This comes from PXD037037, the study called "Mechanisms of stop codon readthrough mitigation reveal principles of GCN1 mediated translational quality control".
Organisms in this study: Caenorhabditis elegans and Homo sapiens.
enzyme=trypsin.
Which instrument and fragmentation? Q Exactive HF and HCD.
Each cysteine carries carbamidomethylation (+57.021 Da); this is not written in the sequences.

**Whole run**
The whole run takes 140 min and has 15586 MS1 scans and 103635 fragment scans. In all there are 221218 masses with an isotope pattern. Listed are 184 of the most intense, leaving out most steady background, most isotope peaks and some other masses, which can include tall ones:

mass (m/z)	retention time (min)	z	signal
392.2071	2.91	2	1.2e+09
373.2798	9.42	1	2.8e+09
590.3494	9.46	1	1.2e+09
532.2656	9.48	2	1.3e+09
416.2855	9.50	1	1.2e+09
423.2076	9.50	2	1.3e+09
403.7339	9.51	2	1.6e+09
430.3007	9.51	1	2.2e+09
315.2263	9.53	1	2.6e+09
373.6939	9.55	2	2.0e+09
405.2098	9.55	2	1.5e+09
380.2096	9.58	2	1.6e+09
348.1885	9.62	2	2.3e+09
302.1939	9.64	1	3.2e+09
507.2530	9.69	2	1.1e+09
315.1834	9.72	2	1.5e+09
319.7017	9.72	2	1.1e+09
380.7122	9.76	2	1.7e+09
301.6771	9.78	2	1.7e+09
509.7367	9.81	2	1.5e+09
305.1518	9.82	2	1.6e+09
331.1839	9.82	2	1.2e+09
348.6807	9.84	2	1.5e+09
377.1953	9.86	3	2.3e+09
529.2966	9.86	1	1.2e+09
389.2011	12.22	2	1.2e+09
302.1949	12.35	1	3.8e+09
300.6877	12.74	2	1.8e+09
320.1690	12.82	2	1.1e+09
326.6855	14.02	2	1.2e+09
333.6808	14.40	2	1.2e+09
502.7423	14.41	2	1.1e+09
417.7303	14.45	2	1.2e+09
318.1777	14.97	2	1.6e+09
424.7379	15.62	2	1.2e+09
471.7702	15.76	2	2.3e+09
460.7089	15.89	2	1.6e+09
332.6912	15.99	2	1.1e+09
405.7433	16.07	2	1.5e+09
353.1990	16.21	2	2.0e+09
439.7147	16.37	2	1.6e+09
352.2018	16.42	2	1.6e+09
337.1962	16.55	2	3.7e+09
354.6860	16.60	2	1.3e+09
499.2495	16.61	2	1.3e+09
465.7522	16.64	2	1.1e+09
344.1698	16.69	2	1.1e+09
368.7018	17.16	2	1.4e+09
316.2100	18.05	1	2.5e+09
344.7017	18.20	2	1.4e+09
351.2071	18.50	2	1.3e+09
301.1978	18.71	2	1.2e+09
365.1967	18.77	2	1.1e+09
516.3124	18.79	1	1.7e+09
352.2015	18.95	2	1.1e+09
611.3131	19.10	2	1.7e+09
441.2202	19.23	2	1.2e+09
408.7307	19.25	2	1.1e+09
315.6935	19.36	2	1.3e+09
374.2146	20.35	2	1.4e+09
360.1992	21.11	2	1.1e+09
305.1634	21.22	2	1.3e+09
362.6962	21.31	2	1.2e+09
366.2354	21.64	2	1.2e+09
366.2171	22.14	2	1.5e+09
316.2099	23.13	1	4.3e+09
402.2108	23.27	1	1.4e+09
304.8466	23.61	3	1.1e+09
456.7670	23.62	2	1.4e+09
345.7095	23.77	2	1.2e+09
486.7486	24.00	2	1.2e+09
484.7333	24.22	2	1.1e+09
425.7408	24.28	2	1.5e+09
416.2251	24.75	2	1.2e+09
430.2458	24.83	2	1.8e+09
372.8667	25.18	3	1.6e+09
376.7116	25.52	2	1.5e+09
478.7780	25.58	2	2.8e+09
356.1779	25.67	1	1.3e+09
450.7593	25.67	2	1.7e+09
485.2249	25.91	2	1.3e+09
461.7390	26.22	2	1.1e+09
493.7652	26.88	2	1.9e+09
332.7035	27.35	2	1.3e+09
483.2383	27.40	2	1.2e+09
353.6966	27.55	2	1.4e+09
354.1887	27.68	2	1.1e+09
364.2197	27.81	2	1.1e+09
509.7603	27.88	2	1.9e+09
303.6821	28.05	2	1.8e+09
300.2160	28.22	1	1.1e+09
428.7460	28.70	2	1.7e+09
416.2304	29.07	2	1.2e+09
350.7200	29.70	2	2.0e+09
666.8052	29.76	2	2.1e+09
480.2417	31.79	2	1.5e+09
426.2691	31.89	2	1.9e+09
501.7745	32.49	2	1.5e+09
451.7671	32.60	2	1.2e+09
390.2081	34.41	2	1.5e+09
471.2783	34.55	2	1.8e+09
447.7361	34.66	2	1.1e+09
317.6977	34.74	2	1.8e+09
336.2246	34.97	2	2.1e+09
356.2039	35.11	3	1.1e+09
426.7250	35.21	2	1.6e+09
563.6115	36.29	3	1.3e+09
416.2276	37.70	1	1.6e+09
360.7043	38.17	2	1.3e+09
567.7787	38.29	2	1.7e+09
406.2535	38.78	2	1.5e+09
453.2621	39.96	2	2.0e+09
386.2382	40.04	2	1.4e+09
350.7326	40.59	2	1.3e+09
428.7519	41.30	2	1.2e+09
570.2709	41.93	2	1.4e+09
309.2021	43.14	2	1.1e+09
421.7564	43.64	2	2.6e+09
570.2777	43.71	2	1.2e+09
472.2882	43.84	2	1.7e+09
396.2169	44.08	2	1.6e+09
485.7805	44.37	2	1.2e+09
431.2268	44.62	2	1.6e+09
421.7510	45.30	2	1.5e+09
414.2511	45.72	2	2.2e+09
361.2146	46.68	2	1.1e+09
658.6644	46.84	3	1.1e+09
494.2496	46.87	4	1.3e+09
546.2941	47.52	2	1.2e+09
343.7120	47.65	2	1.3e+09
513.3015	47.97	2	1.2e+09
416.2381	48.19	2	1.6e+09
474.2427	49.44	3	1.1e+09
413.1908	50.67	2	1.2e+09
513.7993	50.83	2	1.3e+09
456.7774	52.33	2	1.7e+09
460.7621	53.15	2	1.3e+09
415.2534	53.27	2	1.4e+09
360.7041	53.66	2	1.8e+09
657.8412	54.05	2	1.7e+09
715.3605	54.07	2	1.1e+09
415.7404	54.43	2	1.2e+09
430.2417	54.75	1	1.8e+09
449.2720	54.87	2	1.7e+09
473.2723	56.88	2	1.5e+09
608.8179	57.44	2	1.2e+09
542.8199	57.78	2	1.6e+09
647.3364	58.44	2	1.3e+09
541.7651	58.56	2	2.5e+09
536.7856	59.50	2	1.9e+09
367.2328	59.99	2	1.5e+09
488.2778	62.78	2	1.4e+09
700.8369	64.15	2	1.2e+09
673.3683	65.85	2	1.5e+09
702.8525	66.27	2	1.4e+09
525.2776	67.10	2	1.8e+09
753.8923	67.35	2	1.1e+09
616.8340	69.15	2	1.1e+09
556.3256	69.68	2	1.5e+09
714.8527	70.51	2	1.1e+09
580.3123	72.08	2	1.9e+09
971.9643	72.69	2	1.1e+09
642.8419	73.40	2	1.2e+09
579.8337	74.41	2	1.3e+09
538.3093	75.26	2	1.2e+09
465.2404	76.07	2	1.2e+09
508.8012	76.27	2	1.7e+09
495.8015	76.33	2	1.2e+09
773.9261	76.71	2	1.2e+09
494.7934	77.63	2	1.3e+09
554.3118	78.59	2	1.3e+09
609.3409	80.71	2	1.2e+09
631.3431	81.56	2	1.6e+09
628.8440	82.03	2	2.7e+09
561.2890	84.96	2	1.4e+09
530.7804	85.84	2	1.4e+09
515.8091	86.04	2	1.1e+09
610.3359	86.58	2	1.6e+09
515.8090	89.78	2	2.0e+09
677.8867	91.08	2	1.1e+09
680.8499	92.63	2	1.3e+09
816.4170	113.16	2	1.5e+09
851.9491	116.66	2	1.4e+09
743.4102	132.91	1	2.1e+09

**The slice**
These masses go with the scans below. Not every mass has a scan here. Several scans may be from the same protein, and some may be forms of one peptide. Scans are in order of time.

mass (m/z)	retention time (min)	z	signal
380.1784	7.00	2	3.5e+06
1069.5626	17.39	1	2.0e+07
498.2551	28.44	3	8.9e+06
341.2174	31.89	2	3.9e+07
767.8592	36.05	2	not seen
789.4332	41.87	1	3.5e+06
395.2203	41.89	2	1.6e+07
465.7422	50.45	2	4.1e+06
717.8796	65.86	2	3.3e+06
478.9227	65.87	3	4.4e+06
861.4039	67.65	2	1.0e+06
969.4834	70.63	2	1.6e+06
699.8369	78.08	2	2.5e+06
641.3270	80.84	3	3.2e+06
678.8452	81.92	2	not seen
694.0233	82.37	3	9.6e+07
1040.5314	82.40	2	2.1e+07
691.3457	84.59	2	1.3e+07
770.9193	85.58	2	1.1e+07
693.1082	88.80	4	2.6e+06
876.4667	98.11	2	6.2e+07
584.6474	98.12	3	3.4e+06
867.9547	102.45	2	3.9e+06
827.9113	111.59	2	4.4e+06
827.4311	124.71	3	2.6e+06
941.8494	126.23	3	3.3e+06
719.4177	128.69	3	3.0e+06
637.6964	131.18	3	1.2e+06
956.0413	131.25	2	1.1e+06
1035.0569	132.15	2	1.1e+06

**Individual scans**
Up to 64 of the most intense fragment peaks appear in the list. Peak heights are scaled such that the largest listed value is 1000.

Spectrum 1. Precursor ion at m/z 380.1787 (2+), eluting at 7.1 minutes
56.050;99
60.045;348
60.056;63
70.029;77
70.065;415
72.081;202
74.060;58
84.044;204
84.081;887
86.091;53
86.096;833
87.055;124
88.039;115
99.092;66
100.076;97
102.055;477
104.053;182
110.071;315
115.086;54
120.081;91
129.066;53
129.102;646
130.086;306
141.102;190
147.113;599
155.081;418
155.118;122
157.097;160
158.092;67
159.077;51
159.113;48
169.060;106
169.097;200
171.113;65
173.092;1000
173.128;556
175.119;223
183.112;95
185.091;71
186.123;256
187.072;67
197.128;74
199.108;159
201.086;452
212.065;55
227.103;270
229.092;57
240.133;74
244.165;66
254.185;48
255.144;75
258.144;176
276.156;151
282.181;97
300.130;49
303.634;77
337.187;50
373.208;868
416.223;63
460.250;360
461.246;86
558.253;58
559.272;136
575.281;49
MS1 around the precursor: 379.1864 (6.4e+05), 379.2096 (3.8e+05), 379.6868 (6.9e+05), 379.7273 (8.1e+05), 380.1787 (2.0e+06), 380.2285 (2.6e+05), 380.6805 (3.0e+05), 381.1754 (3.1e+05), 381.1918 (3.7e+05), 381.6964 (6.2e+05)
Assignments:
70.07 immonium P
84.04 immonium E-H2O
84.08 immonium K-NH3
88.04 immonium D
102.06 immonium E
129.10 y1-H2O
130.09 y1-NH3
147.11 y1
173.09 a2
201.09 b2
258.14 y2-H2O
276.16 y2
373.21 y3
559.27 y5
Ranked matches:
1. AEADPEK	0.98
From: Translation initiation factor IF-2, mitochondrial (MTIF2, P46199, Homo sapiens)

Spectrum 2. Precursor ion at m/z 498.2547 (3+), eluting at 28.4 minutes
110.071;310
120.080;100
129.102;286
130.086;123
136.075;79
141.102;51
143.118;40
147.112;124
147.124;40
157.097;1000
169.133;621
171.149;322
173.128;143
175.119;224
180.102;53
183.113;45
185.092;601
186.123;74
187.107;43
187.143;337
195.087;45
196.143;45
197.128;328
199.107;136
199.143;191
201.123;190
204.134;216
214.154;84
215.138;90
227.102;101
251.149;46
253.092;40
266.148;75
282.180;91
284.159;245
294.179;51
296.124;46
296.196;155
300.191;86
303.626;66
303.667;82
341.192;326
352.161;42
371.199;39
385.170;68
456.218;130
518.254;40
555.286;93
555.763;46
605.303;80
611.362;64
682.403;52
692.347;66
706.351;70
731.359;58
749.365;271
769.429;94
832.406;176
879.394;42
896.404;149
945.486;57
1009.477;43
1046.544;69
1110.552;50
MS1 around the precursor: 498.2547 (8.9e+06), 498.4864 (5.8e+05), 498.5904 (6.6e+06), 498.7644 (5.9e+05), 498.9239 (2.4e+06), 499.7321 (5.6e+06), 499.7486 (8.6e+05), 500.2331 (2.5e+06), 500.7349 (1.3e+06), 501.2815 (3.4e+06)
Assignments:
110.07 immonium H
129.10 y1-H2O
130.09 y1-NH3
147.11 y1
157.10 a2
169.13 int PV-CO
171.15 int VV-CO
173.13 int VT-CO
183.11 int VT-H2O
185.09 b2
186.12 y2-H2O
187.11 y2-NH3
187.14 int TI-CO
195.09 int GH
197.13 int PV
199.14 int VV
201.12 int VT
204.13 y2
215.14 int TI
253.09 int DH
266.15 b3-H2O
282.18 int VVT-H2O
284.16 b3
296.20 int PVV
300.19 int VVT
341.19 y3
352.16 int HVD
456.22 y4
555.29 y5
555.76 y10++
605.30 y11++
692.35 y6
731.36 y7-H2O
749.37 y7
832.41 y8-CH4SO
896.40 y8
945.49 y9-CH4SO
1009.48 y9
Ranked matches:
1. SPVVTIM(ox)GHVDHGK	0.99
From: Translation initiation factor IF-2, mitochondrial (MTIF2, P46199, Homo sapiens)

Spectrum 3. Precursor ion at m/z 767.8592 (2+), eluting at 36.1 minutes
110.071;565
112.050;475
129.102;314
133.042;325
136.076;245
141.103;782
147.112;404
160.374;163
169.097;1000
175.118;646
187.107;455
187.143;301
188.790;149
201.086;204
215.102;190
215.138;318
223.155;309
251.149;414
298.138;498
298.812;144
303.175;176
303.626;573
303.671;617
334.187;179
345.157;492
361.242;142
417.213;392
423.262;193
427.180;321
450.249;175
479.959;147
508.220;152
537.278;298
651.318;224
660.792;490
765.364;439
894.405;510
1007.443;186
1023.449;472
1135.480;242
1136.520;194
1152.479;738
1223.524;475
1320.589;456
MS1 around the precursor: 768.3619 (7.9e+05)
Assignments:
175.12 y1
187.14 a2
215.14 b2
298.14 int PAE
303.18 y2
427.18 int PAEE
450.25 y3
537.28 y4
651.32 y5
660.79 y11++
765.36 y6
894.41 y7
1023.45 y8
1152.48 y9
1223.52 y10
1320.59 y11
Ranked matches:
1. LTPAEEENNSFQR	0.99
From: Metaxin-3 (MTX3, Q5HYI7, Homo sapiens)

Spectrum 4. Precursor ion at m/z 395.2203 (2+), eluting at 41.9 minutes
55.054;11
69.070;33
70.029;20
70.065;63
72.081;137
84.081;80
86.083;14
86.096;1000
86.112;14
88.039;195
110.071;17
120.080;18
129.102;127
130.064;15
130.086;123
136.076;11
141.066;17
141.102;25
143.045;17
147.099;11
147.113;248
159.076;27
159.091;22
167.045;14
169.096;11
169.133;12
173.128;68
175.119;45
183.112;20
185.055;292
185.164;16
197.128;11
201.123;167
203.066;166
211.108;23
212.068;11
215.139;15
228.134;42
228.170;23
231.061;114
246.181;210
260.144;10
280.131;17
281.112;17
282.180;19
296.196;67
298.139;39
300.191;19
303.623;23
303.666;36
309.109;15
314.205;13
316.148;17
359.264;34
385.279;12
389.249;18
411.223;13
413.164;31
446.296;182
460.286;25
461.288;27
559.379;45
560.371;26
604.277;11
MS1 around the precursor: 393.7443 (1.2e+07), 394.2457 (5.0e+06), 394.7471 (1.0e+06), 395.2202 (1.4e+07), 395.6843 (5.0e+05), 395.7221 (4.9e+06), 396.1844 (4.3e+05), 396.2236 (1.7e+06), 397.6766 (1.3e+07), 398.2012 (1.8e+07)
Assignments:
72.08 immonium V
84.08 immonium K-NH3
86.10 immonium L/I
88.04 a1
129.10 y1-H2O
130.09 y1-NH3
147.11 y1
173.13 int IS-CO
183.11 int IS-H2O
201.12 int IS
203.07 a2
215.14 y4-NH3++
228.17 y2-H2O
231.06 b2
246.18 y2
282.18 int SIV-H2O
296.20 int ISI-H2O
300.19 int SIV
314.21 int ISI
316.15 a3
359.26 y3
413.16 b4-H2O
446.30 y4
559.38 y5
Ranked matches:
1. DDISIVK	0.95
From: Translation initiation factor IF-2, mitochondrial (MTIF2, P46199, Homo sapiens)

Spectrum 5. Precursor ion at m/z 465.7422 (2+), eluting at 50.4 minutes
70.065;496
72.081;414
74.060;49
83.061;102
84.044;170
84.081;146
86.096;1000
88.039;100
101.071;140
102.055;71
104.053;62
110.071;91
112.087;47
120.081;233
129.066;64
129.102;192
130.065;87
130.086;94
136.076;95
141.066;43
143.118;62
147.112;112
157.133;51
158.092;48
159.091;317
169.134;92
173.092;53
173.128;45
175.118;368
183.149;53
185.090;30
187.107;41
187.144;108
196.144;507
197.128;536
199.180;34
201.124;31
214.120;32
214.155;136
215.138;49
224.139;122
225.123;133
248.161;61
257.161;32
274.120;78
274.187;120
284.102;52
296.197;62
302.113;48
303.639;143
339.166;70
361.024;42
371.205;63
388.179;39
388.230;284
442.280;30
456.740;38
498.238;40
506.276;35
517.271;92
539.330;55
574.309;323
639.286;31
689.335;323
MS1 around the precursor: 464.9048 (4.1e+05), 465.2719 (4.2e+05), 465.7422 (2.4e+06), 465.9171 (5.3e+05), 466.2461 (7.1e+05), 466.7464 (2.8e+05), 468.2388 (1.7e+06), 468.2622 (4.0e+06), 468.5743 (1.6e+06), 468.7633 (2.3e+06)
Assignments:
72.08 immonium V
84.04 immonium Q-NH3
86.10 immonium L/I
88.04 immonium D
101.07 a1
112.09 immonium R-NH3
158.09 y1-NH3
159.09 immonium W
175.12 y1
214.12 int NV
214.16 a2
224.14 b2-H2O
225.12 b2-NH3
257.16 y2-NH3
274.12 int DW-CO
274.19 y2
302.11 int DW
339.17 b3-H2O
371.21 y3-NH3
388.23 y3
456.74 p-H2O++
574.31 y4
639.29 b5-H2O
689.34 y5
Ranked matches:
1. QLDWNVR	0.99
From: Ceramide synthase 5 (CERS5, Q8N5B7, Homo sapiens)

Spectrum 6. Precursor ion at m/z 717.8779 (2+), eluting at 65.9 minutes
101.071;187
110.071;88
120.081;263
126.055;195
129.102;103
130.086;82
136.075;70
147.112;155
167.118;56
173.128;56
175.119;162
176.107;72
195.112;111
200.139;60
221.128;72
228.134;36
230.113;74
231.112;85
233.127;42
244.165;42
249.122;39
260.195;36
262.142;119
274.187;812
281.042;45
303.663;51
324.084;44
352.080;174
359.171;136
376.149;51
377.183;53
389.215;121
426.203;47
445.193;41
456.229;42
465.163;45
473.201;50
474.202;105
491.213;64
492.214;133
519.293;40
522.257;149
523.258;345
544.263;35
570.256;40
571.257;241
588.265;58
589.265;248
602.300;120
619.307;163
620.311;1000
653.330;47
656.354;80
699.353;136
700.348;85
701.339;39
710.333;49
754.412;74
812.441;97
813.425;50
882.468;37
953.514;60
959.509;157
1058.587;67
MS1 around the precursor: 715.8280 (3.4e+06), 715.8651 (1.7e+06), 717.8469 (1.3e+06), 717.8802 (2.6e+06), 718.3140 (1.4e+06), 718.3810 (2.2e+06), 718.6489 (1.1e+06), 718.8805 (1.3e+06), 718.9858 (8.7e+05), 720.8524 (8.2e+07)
Assignments:
101.07 immonium Q
110.07 immonium H
120.08 immonium F
129.10 y1-H2O
130.09 y1-NH3
147.11 y1
221.13 a2
231.11 b2-H2O
249.12 b2
260.20 y2
359.17 b3-H2O
377.18 b3
519.29 y4
656.35 y5
812.44 y7
959.51 y8
1058.59 y9
Ranked matches:
1. FTQVFGVHQMLK	0.99
From: Transmembrane protein 186 (TMEM186, Q96B77, Homo sapiens)

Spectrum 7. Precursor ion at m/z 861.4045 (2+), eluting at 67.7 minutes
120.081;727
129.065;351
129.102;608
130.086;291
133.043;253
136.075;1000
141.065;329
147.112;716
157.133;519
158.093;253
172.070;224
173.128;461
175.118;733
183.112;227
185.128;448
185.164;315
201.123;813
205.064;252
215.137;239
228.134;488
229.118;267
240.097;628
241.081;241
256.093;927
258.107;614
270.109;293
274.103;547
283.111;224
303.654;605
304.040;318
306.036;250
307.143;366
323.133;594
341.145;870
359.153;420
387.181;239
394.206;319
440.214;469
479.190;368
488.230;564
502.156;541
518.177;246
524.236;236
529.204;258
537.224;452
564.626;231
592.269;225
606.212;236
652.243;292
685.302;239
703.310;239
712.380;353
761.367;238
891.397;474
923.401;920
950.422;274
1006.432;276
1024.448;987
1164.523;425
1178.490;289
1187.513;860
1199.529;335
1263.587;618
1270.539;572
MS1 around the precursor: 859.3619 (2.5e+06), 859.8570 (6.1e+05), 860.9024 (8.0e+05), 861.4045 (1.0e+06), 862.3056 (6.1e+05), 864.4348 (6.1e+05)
Assignments:
129.10 y1-H2O
130.09 y1-NH3
133.04 immonium C(cam)
147.11 y1
240.10 b2-H2O
241.08 b2-NH3
258.11 b2
307.14 y2
341.15 b3-H2O
359.15 b3
440.21 b4-H2O
479.19 y4
592.27 y5
703.31 y6-NH3
950.42 y8
1164.52 y10
1263.59 y11
Ranked matches:
1. EQTVVDVTEQLGDCK picked at isotope +1	0.99
From: Putative RNA polymerase II subunit B1 CTD phosphatase RPAP2 (RPAP2, Q8IXW5, Homo sapiens)

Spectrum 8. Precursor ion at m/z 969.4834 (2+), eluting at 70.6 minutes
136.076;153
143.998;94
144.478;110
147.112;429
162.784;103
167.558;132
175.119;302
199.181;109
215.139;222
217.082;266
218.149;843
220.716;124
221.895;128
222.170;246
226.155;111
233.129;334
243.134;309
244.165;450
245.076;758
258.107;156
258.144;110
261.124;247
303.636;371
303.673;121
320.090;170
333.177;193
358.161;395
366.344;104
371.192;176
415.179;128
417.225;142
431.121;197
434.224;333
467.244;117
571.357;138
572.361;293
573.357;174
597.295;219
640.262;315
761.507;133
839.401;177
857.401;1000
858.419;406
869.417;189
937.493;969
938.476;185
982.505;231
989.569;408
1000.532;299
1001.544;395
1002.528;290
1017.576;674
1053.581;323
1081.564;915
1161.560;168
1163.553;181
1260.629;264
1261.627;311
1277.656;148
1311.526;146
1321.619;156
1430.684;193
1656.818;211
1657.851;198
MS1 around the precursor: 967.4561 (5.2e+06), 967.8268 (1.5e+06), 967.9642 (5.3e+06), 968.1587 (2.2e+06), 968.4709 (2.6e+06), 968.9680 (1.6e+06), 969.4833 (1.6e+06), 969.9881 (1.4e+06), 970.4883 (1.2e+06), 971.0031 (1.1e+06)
Assignments:
136.08 immonium Y
147.11 y1
218.15 y2
333.18 y3
417.23 b3
434.22 y4
640.26 int PYYTD
839.40 y7-H2O
857.40 y7
869.42 b7
982.51 b8
1017.58 b9-CH4SO
1081.56 b9
1656.82 b14-CH4SO
Ranked matches:
1. RM(ox)LPPEELVPYYTDAK	0.99
From: Large ribosomal subunit protein uL15m (MRPL15, Q9P015, Homo sapiens)

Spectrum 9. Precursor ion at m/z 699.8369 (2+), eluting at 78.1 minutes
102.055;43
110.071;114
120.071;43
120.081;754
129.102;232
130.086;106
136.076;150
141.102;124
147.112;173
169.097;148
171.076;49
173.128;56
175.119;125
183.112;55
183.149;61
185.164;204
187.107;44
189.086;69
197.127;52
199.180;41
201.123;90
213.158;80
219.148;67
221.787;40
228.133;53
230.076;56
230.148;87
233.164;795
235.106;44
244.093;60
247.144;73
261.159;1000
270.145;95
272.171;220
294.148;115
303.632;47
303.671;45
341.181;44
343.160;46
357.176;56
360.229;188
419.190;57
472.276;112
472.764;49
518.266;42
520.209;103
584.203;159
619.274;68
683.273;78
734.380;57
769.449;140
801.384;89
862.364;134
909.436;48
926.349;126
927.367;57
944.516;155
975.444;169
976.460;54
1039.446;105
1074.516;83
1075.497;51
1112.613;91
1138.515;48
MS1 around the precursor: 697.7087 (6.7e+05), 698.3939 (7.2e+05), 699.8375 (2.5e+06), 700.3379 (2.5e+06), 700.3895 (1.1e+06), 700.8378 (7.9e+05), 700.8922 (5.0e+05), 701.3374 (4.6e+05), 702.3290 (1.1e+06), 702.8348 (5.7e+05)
Assignments: none
Ranked matches: not identified

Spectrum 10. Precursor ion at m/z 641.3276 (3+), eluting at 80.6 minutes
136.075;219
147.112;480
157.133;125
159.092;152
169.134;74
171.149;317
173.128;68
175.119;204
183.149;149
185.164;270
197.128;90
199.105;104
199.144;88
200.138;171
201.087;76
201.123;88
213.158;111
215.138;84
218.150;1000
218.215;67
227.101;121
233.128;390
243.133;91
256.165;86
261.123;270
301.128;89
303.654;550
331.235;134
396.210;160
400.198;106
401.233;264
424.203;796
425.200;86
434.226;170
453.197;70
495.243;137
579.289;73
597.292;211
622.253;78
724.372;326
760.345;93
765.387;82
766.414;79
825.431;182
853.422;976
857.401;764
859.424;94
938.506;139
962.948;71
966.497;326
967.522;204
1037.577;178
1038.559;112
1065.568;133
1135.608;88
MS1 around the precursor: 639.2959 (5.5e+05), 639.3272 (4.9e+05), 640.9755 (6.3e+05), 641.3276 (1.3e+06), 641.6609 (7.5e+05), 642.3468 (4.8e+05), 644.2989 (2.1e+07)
Compared with scan 8, this peptide measures about 15.99 Da lighter. Shared peaks include that scan's y1, y2, y4 and y7. Shifted by that mass: scan 8's b3 to 401.23, b7 to 853.42, b8 to 966.50, b9 to 1065.57.
Assignments:
136.08 immonium Y
147.11 y1
169.13 int VP-CO
185.16 int LV-CO
197.13 int VP
200.14 y2-H2O
201.12 b3++
213.16 int LV
215.14 int EL-CO
218.15 y2
227.10 int PE
233.13 int PY-CO
243.13 int EL
261.12 int PY
401.23 b3
434.23 y4
453.20 int PPEE
579.29 y5-H2O
597.29 y5
724.37 b6
760.35 y6
825.43 a7
853.42 b7
857.40 y7
938.51 a8
966.50 b8
1037.58 a9
1065.57 b9
Ranked matches:
1. RMLPPEELVPYYTDAK	0.99
From: Large ribosomal subunit protein uL15m (MRPL15, Q9P015, Homo sapiens)

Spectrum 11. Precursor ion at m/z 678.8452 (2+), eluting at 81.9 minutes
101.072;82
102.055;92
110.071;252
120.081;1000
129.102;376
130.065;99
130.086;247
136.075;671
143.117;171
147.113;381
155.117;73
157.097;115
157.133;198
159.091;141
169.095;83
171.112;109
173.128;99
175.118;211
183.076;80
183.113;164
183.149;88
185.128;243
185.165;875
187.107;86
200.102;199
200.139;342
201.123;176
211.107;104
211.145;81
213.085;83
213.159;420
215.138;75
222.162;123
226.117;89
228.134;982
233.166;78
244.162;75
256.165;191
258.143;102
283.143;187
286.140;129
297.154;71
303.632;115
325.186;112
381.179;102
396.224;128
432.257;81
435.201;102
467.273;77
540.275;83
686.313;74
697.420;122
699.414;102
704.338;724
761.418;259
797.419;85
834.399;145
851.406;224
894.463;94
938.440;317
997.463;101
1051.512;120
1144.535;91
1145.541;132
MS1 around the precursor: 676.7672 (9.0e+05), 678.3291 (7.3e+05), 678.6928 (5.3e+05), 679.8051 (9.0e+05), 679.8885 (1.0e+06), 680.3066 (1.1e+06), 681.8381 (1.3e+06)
Assignments:
102.06 immonium E
120.08 immonium F
129.10 y1-H2O
130.09 y1-NH3
136.08 immonium Y
147.11 y1
159.09 immonium W
185.17 a2
213.16 b2
432.26 y3
834.40 y7
997.46 y8
1144.54 y9
Ranked matches:
1. IVFYGDETWVK	0.99
From: GPI ethanolamine phosphate transferase 2, catalytic subunit (PIGG, Q5H8A4, Homo sapiens)

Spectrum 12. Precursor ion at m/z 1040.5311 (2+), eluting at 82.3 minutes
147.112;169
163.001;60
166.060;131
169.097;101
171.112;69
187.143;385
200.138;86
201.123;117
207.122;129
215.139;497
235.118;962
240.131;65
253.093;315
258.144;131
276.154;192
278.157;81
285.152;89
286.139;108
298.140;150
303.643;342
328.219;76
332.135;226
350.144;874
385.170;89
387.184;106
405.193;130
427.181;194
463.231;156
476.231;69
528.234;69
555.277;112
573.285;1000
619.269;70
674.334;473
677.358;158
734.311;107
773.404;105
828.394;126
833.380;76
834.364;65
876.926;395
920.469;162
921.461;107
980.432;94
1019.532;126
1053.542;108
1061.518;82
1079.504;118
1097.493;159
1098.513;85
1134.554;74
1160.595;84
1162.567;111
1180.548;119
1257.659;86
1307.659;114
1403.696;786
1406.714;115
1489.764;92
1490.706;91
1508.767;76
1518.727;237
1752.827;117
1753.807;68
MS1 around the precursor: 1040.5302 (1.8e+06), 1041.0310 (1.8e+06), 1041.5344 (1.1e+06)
Assignments:
147.11 y1
169.10 int PA
187.14 a2
201.12 int VT
207.12 int PH-CO
215.14 b2
235.12 int PH
253.09 int HD
258.14 y2-H2O
276.15 y2
286.14 int ADV
298.14 int PAE
328.22 b3
350.14 int PHD
385.17 int DPTA
387.18 y3-H2O
405.19 y3
427.18 int PAEE
463.23 int LPHD
476.23 y4
555.28 y5-H2O
573.29 y5
674.33 y6
677.36 b6
773.40 y7
828.39 y15++
876.93 y16++
920.47 y8
1019.53 y9
1061.52 b10
1134.55 y10
1160.60 b11
1307.66 b12
1403.70 y13
1406.71 b13
1489.76 b14-H2O
1518.73 y14
1752.83 y16
Ranked matches:
1. TLLPHDPTADVFVTPAEEK	0.99
From: Ribosome biogenesis protein BRX1 homolog (BRIX1, Q8TDN6, Homo sapiens)

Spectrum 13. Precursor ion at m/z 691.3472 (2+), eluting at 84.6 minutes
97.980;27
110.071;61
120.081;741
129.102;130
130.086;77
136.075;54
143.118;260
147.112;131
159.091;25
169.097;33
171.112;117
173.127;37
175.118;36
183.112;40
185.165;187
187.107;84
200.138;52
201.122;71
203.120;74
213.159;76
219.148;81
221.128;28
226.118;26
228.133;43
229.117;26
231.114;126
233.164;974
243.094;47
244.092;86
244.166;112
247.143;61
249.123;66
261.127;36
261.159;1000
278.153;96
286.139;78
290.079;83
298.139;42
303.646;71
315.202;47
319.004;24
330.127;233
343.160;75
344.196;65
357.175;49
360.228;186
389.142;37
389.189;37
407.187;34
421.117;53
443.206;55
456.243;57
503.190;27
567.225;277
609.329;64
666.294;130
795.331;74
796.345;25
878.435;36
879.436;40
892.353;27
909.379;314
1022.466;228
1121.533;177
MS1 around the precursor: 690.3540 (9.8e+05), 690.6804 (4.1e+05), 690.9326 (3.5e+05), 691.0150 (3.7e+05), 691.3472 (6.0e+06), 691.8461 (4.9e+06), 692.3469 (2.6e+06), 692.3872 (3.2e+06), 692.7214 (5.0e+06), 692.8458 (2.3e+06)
Assignments:
120.08 immonium F
129.10 y1-H2O
130.09 y1-NH3
147.11 y1
185.17 int VI-CO
200.14 int IN-CO
201.12 int EV-CO
213.16 int VI
219.15 int FV-CO
228.13 int IN
229.12 int EV
233.16 a2
244.09 int NE
247.14 int FV
261.13 y2-NH3
261.16 b2
278.15 y2
290.08 int CE
343.16 int NEV
357.18 int INE
360.23 b3
389.19 y3-H2O
421.12 int CEM
456.24 int VINE
503.19 int NEVC
567.23 y4
666.29 y5
795.33 y6
892.35 y7-NH3
909.38 y7
1022.47 y8
1121.53 y9
Ranked matches:
1. LFVINEVCEMK	0.99
From: Ribosome biogenesis protein BRX1 homolog (BRIX1, Q8TDN6, Homo sapiens)

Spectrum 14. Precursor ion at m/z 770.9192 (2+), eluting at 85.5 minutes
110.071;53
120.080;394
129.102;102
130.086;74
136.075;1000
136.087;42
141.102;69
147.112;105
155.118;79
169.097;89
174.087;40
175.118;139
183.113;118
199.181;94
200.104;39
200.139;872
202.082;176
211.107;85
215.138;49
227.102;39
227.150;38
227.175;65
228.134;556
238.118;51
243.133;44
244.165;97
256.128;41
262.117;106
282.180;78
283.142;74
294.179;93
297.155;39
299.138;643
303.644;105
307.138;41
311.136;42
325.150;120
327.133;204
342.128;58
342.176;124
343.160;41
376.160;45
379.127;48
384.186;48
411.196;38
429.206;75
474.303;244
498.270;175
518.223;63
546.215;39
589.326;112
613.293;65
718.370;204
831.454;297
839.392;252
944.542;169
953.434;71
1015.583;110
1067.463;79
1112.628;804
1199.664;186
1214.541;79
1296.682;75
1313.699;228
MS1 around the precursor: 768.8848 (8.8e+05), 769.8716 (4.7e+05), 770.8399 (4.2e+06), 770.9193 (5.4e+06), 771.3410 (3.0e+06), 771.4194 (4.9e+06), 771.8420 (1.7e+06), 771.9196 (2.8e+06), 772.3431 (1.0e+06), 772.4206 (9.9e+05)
Assignments:
141.10 int PA-CO
169.10 int PA
174.09 int NS-CO
175.12 y1
199.18 int LL-CO
200.14 a2
202.08 int NS
211.11 b2-NH3
215.14 int LE-CO
227.18 int LL
228.13 b2
238.12 int SPA-H2O
243.13 int LE
256.13 int SPA
282.18 int PAL
325.15 b3-NH3
342.18 b3
411.20 b4-H2O
429.21 b4
474.30 y4
589.33 y5
718.37 y6
831.45 y7
944.54 y8
1015.58 y9
1112.63 y10
1199.66 y11
1296.68 y12-NH3
1313.70 y12
Ranked matches:
1. NLNSPALLEDSVIR	0.99
From: GPI ethanolamine phosphate transferase 2, catalytic subunit (PIGG, Q5H8A4, Homo sapiens)
Probable co-eluting peptide: YYFNNPEDGFFK/2 at m/z 770.84, with y1 147.11, y2 294.18, b2 327.13, y4 498.27, y5 613.29, y7 839.39, y8 953.43, y10 1214.54

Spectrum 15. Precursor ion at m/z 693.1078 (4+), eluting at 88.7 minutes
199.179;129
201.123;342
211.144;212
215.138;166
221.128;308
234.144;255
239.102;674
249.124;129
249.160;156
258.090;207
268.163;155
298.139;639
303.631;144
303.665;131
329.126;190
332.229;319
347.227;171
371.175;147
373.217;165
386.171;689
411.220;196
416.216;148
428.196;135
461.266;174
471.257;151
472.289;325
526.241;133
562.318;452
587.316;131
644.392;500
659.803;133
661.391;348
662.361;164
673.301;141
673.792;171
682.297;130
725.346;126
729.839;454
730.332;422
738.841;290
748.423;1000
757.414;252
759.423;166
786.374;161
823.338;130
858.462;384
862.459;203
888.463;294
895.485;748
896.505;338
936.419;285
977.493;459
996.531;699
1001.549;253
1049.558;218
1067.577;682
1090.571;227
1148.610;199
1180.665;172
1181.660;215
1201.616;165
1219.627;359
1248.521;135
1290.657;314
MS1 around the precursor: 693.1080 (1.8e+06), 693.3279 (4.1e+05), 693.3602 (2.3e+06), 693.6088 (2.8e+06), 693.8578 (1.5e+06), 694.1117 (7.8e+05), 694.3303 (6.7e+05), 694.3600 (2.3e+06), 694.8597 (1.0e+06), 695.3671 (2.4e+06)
Assignments:
211.14 b2
329.13 int PCA
332.23 y3
371.18 b3
428.20 int PCAV
461.27 y4
562.32 y5
659.80 b12++
661.39 y6
729.84 b14-H2O++
738.84 b14++
748.42 y7
786.37 b15-H2O++
895.49 y8
936.42 b8
996.53 y9
1049.56 y10-H2O
1067.58 y10
1180.67 y11
1181.66 y11 13C
Ranked matches:
1. LPCAVEEHPVGEASILATFSVTEGKK	0.99
From: Translation initiation factor IF-2, mitochondrial (MTIF2, P46199, Homo sapiens)
Probable co-eluting peptide: SLVDLTAVDVPTR/2 at m/z 693.38, with b2 201.12, y3 373.22, y4 472.29, y5 587.32, y7 757.41, y8 858.46

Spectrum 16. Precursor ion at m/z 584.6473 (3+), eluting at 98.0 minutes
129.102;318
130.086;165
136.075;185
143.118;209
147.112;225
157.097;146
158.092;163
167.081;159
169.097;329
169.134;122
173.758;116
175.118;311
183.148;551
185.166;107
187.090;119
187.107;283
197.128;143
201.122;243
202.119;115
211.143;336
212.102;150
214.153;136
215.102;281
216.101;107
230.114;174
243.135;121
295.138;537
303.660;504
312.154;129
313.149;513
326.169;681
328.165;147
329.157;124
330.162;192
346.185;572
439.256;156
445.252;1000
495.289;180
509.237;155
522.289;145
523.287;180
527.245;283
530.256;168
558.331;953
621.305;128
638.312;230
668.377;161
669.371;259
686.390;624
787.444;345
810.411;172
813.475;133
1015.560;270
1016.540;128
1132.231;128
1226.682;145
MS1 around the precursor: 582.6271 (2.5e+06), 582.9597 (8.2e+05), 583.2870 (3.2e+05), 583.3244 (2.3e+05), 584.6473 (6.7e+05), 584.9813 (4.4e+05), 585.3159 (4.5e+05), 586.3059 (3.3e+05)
Assignments:
158.09 y1-NH3
175.12 y1
183.15 int PI-CO
187.11 a2
202.12 int TQ-CO
211.14 int PI
212.10 int TQ-H2O
215.10 b2
230.11 int TQ
295.14 int PSQ-H2O
312.15 b3
313.15 int PSQ
326.17 int PID
329.16 y3-NH3
330.16 int DLT
346.19 y3
439.26 int PIDL
445.25 y4
509.24 b5-H2O
523.29 int PSQPI
527.25 b5
558.33 y5
638.31 int PSQPID
668.38 y12-H2O++
669.37 y6-NH3
686.39 y6
787.44 y7
1015.56 y9
Ranked matches:
1. VDPSQPIDLTQLVNGR	0.99
From: Large ribosomal subunit protein uL15m (MRPL15, Q9P015, Homo sapiens)

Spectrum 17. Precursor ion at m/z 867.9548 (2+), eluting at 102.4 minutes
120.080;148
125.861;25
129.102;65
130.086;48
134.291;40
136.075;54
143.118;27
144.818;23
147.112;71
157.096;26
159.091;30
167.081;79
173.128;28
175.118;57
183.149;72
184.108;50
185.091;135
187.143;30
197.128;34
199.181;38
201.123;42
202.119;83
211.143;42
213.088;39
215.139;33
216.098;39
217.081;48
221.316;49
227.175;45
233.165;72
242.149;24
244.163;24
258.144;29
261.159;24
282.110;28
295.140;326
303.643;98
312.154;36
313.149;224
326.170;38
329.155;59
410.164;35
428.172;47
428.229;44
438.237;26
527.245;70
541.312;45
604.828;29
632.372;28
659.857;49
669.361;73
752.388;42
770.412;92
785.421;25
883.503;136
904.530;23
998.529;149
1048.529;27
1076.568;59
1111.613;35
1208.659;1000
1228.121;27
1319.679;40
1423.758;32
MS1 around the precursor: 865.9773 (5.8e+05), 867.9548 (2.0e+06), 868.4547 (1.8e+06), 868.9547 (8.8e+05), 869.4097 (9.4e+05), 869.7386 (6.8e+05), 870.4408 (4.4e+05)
Relative to scan 16, the neutral mass is about 17.03 Da lighter. The peaks in common include that scan's b3, b5 and y1. Shifted by that mass: scan 16's y3 to 329.16, y4 to 428.23, y5 to 541.31, y6 to 669.36, y7 to 770.41.
Assignments:
157.10 int PS-CO
167.08 int PS-H2O
175.12 y1
183.15 int PI-CO
185.09 int PS
187.14 int LT-CO
197.13 int LT-H2O
211.14 int PI
213.09 int DP
215.14 int LT
216.10 int SQ
242.15 int QL
295.14 int PSQ-H2O
312.15 b3
313.15 int PSQ
326.17 int PID
329.16 y3
428.23 y4
438.24 int QLVN(-nh3)
527.25 b5
541.31 y5
604.83 y11++
659.86 y12-H2O++
669.36 y6
752.39 y14-NH3++
770.41 y7
883.50 y8
998.53 y9
1048.53 b10-H2O
1111.61 y10
1208.66 y11
1319.68 y12-NH3
1423.76 y13
Ranked matches:
1. VDPSQPIDLTQLVN(-nh3)GR	0.75
From: Large ribosomal subunit protein uL15m (MRPL15, Q9P015, Homo sapiens), if the peptide is right

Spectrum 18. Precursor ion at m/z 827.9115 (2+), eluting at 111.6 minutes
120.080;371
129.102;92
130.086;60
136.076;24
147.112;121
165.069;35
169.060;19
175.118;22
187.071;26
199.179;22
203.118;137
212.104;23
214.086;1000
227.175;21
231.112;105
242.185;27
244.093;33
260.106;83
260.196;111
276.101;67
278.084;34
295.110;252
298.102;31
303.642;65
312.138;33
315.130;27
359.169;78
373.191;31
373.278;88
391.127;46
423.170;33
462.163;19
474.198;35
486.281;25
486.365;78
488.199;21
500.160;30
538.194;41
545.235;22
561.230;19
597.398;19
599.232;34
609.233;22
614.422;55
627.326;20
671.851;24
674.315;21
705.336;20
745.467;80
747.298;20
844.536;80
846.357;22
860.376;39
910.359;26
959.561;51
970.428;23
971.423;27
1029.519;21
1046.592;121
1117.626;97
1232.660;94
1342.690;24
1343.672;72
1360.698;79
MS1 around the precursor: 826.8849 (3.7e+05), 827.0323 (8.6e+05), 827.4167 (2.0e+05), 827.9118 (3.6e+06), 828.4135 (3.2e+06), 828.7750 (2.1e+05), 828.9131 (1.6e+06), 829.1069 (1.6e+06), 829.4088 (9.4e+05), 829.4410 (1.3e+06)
Assignments:
120.08 immonium F
129.10 y1-H2O
130.09 y1-NH3
147.11 y1
187.07 int DA
199.18 int LL-CO
227.18 int LL
231.11 b2-CH4SO
242.19 y2-H2O
244.09 int QD
260.11 int MQ
260.20 y2
276.10 int M(ox)Q
295.11 b2
315.13 int QDA
359.17 b3-CH4SO
373.19 int MQL
373.28 y3
391.13 int M(ox)QD
423.17 b3
462.16 int M(ox)QDA
474.20 b4-CH4SO
486.37 y4
538.19 b4
545.24 b5-CH4SO
597.40 y5-NH3
609.23 b5
614.42 y5
671.85 y12-H2O++
745.47 y6
747.30 b7-CH4SO
844.54 y7
846.36 b8-CH4SO
910.36 b8
959.56 y8
1046.59 y9
1117.63 y10
1232.66 y11
1342.69 y12-H2O
1343.67 y12-NH3
1360.70 y12
Ranked matches:
1. FM(ox)QDASDVMQLLLK	0.99
From: Importin-5 (IPO5, O00410, Homo sapiens)

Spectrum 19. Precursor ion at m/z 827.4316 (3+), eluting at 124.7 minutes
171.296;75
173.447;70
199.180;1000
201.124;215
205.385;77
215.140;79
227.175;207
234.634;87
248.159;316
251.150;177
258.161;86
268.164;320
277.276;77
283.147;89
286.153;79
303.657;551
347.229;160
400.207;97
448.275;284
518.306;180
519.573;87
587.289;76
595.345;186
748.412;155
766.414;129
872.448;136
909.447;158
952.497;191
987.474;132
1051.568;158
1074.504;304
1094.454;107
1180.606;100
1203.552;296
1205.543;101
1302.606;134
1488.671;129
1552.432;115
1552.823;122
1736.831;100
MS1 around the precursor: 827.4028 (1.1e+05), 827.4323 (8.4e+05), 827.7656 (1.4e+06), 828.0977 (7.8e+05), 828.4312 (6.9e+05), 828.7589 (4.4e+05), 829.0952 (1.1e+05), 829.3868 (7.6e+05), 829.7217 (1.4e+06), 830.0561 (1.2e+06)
Assignments:
199.18 a2
201.12 int TV
227.18 b2
248.16 y2
251.15 int LH
258.16 int WV-CO
268.16 int PAV
286.15 int WV
347.23 y3
448.28 y4
518.31 int PAVLH
595.35 y5
872.45 y7
987.47 y8
1074.50 y9
1203.55 y10
1302.61 y11
1736.83 y14
Ranked matches:
1. LLPAVLHTFWVESDNYFTVTK	0.99
From: Metaxin-3 (MTX3, Q5HYI7, Homo sapiens)

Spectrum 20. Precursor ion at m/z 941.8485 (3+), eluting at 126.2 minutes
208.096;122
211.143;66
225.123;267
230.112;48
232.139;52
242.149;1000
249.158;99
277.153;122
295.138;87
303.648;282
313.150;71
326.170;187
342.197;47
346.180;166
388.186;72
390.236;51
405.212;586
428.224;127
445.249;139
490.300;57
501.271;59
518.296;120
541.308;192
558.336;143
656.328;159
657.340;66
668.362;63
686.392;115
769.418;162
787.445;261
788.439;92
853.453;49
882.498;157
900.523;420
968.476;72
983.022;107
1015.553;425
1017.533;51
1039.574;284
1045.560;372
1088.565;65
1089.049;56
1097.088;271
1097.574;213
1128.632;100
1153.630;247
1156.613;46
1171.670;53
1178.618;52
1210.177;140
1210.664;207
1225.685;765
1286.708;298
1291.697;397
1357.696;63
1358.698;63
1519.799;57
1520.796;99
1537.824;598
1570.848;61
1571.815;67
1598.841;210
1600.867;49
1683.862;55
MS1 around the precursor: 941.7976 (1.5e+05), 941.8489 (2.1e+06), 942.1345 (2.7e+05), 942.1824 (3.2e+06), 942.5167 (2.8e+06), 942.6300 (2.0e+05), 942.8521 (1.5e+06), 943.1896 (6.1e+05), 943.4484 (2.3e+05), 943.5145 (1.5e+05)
Against scan 16, this peptide measures about 1071.60 Da heavier. Shared peaks include that scan's y3, y4, y5, y6, y7 and y9. Moved by the same mass: that scan's b2 to 1286.71 (b11 here), b5 to 1598.84 (b14 here).
Assignments:
211.14 int PI
225.12 b2-NH3
230.11 int TQ
232.14 y2
242.15 b2
249.16 int YL-CO
277.15 int YL
295.14 int PSQ-H2O
313.15 int PSQ
326.17 int PID
346.18 y3
388.19 b3-NH3
390.24 int YLI
405.21 b3
428.22 y4-NH3
445.25 y4
490.30 a4
501.27 b4-NH3
518.30 b4
541.31 y5-NH3
558.34 y5
668.36 y12-H2O++
686.39 y6
769.42 y14++
787.45 y7
882.50 y8-H2O
900.52 y8
983.02 y18++
1015.55 y9
1039.57 y19++
1088.57 y20-NH3++
1097.09 y20++
1128.63 y10
1153.63 y21++
1171.67 b10
1210.18 y22++
1225.69 y11
1286.71 b11
1291.70 y23++
1519.80 y14-H2O
1520.80 y14-NH3
1537.82 y14
1570.85 a14
1598.84 b14
Ranked matches:
1. LQYLIDLGRVDPSQPIDLTQLVNGR	0.99
From: Large ribosomal subunit protein uL15m (MRPL15, Q9P015, Homo sapiens)

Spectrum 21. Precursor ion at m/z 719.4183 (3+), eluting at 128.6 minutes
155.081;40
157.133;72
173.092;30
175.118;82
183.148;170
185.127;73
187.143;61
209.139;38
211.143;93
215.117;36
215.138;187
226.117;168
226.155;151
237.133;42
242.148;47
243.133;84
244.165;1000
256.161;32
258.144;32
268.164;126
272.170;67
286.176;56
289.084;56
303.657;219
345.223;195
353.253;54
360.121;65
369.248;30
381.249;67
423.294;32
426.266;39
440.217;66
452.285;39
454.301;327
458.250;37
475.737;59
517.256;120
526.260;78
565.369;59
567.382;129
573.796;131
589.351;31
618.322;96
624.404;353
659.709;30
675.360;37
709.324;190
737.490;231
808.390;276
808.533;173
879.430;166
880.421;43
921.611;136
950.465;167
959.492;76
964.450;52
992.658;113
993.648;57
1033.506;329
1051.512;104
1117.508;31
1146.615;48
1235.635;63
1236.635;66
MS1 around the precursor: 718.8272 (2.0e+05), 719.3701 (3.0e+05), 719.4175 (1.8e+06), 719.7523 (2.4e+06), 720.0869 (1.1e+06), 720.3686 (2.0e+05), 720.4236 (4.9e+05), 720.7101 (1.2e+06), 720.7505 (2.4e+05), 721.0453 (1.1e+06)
Assignments:
155.08 int AT-H2O
157.13 int LA-CO
173.09 int AT
183.15 int LP-CO
185.13 int LA
187.14 int TL-CO
209.14 a2
211.14 int LP
215.14 int TL
226.16 y2-H2O
237.13 b2
242.15 int VAA
244.17 y2
268.16 int GLP
286.18 int ATL
369.25 y7++
381.25 int LGLP
440.22 b8++
454.30 y4
475.74 b9++
517.26 b10-H2O++
526.26 b10++
567.38 y5
573.80 b11-H2O++
618.32 b12++
624.40 y6
709.32 b6
737.49 y7
808.39 b7
808.53 y8
879.43 b8
921.61 y9
950.47 b9
992.66 y10
1033.51 b10-H2O
1051.51 b10
1235.64 b12
1236.64 b12 13C
Ranked matches:
1. HVQQTDVAATLAIALGLPIPK	0.99
From: GPI ethanolamine phosphate transferase 2, catalytic subunit (PIGG, Q5H8A4, Homo sapiens)

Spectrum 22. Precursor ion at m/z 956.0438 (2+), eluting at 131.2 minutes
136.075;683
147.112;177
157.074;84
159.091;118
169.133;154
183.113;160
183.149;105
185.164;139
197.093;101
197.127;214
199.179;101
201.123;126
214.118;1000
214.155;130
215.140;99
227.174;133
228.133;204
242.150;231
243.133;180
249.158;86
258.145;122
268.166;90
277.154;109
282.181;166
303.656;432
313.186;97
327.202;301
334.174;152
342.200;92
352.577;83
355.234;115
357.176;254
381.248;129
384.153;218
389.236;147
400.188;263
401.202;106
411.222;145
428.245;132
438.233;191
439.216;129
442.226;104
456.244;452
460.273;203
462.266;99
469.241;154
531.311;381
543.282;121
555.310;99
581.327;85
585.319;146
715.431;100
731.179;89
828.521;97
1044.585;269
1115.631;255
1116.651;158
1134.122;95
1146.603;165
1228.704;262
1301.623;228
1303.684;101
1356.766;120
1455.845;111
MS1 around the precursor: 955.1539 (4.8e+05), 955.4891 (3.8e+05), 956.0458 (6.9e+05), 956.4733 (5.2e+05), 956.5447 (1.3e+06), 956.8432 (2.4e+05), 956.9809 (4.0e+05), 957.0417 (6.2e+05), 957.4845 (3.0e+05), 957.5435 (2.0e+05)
Assignments:
147.11 y1
197.09 b2-NH3
214.12 b2
258.15 y2-H2O
313.19 int QLA
327.20 b3
342.20 int IEV
357.18 int NIE
389.24 y3
401.20 int LASE
428.25 a4
438.23 b4-H2O
439.22 b4-NH3
456.24 b4
460.27 y4
531.31 y5
555.31 b5
715.43 y7
828.52 y8
1044.59 y10
1115.63 y11
1228.70 y12
1356.77 y13
1455.85 y14
Ranked matches:
1. VNIEVQLASELAIAAIEK	0.99
From: Large ribosomal subunit protein uL15m (MRPL15, Q9P015, Homo sapiens)

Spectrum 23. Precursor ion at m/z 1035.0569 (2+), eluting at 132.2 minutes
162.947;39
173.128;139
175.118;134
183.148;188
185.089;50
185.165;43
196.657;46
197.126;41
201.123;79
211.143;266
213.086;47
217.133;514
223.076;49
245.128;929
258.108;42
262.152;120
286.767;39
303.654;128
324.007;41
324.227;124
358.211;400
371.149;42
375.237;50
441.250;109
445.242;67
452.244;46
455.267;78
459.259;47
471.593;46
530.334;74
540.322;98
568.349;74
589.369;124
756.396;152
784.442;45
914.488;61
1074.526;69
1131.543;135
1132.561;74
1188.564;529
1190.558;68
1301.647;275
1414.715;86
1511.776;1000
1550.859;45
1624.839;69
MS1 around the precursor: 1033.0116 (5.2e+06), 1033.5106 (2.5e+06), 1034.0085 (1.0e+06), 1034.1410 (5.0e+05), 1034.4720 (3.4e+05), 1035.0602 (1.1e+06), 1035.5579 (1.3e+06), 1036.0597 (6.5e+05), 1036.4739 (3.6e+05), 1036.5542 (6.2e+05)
Assignments:
173.13 a2
175.12 y1
183.15 int LP-CO
197.13 int VP
201.12 b2
211.14 int LP
245.13 y2-NH3
262.15 y2
324.23 int LPL
358.21 y3-NH3
375.24 y3
445.24 b4
455.27 int PFLP
540.32 b5-H2O
568.35 int PFLPL
589.37 y5
756.40 y14++
914.49 y8
1074.53 y9
1131.54 y10
1188.56 y11
1301.65 y12
1414.72 y13
1511.78 y14
Ranked matches:
1. TVPFLPLLGGCID(-h2o)DTILSR	0.45
2. TVPFLPLLGGCIDD(-h2o)TILSR	0.45
Localization is not certain.
From: Large ribosomal subunit protein uL10m (MRPL10, Q7Z7H8, Homo sapiens)

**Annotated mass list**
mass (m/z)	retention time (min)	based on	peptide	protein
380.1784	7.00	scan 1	AEADPEK	MTIF2
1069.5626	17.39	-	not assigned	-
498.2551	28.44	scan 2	SPVVTIM(ox)GHVDHGK	MTIF2
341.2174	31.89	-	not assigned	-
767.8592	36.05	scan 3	LTPAEEENNSFQR	MTX3
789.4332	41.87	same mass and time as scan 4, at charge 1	DDISIVK	MTIF2
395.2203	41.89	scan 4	DDISIVK	MTIF2
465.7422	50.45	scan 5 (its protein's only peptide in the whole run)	QLDWNVR	CERS5 (rests on one peptide)
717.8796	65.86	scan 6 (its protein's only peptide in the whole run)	FTQVFGVHQMLK	TMEM186 (rests on one peptide)
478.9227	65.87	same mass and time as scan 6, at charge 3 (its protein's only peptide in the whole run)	FTQVFGVHQMLK	TMEM186 (rests on one peptide)
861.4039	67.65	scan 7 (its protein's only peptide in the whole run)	EQTVVDVTEQLGDCK picked at isotope +1	RPAP2 (rests on one peptide)
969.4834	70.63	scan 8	RM(ox)LPPEELVPYYTDAK	MRPL15
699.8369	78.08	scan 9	not assigned	-
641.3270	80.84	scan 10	RMLPPEELVPYYTDAK	MRPL15
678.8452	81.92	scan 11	IVFYGDETWVK	PIGG
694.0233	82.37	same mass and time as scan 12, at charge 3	TLLPHDPTADVFVTPAEEK	BRIX1
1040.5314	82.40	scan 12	TLLPHDPTADVFVTPAEEK	BRIX1
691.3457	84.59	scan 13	LFVINEVCEMK	BRIX1
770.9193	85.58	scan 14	NLNSPALLEDSVIR	PIGG
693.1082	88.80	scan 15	LPCAVEEHPVGEASILATFSVTEGKK	MTIF2
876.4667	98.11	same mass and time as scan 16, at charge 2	VDPSQPIDLTQLVNGR	MRPL15
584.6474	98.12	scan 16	VDPSQPIDLTQLVNGR	MRPL15
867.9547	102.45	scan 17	VDPSQPIDLTQLVN(-nh3)GR (uncertain)	MRPL15, if the peptide is right
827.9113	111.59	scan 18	FM(ox)QDASDVMQLLLK	IPO5
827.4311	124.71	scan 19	LLPAVLHTFWVESDNYFTVTK	MTX3
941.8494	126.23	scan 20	LQYLIDLGRVDPSQPIDLTQLVNGR	MRPL15
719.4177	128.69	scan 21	HVQQTDVAATLAIALGLPIPK	PIGG
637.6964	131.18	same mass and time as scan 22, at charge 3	VNIEVQLASELAIAAIEK	MRPL15
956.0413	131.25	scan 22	VNIEVQLASELAIAAIEK	MRPL15
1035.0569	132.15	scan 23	TVPFLPLLGGCID(-h2o)DTILSR (site uncertain)	MRPL10

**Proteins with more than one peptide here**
- Scans 1, 2, 4 and 15: 4 peptides of Translation initiation factor IF-2, mitochondrial (MTIF2, P46199, Homo sapiens). These scans cover residues 180-193, 293-299, 614-639 and 681-687 of its 727 residues.
- Scans 3 and 19: 2 peptides of Metaxin-3 (MTX3, Q5HYI7, Homo sapiens). These scans cover residues 103-123 and 297-309 of its 312 residues.
- Scans 8, 10, 16, 20 and 22: 4 peptides of Large ribosomal subunit protein uL15m (MRPL15, Q9P015, Homo sapiens). These scans cover residues 101-125, 152-169 and 203-218 of its 296 residues. Scan 17 may belong here too.
- Scans 11, 14 and 21: 3 peptides of GPI ethanolamine phosphate transferase 2, catalytic subunit (PIGG, Q5H8A4, Homo sapiens). These scans cover residues 136-149, 158-168 and 308-328 of its 983 residues.
- Scans 12 and 13: 2 peptides of Ribosome biogenesis protein BRX1 homolog (BRIX1, Q8TDN6, Homo sapiens). These scans cover residues 100-110 and 296-314 of its 353 residues.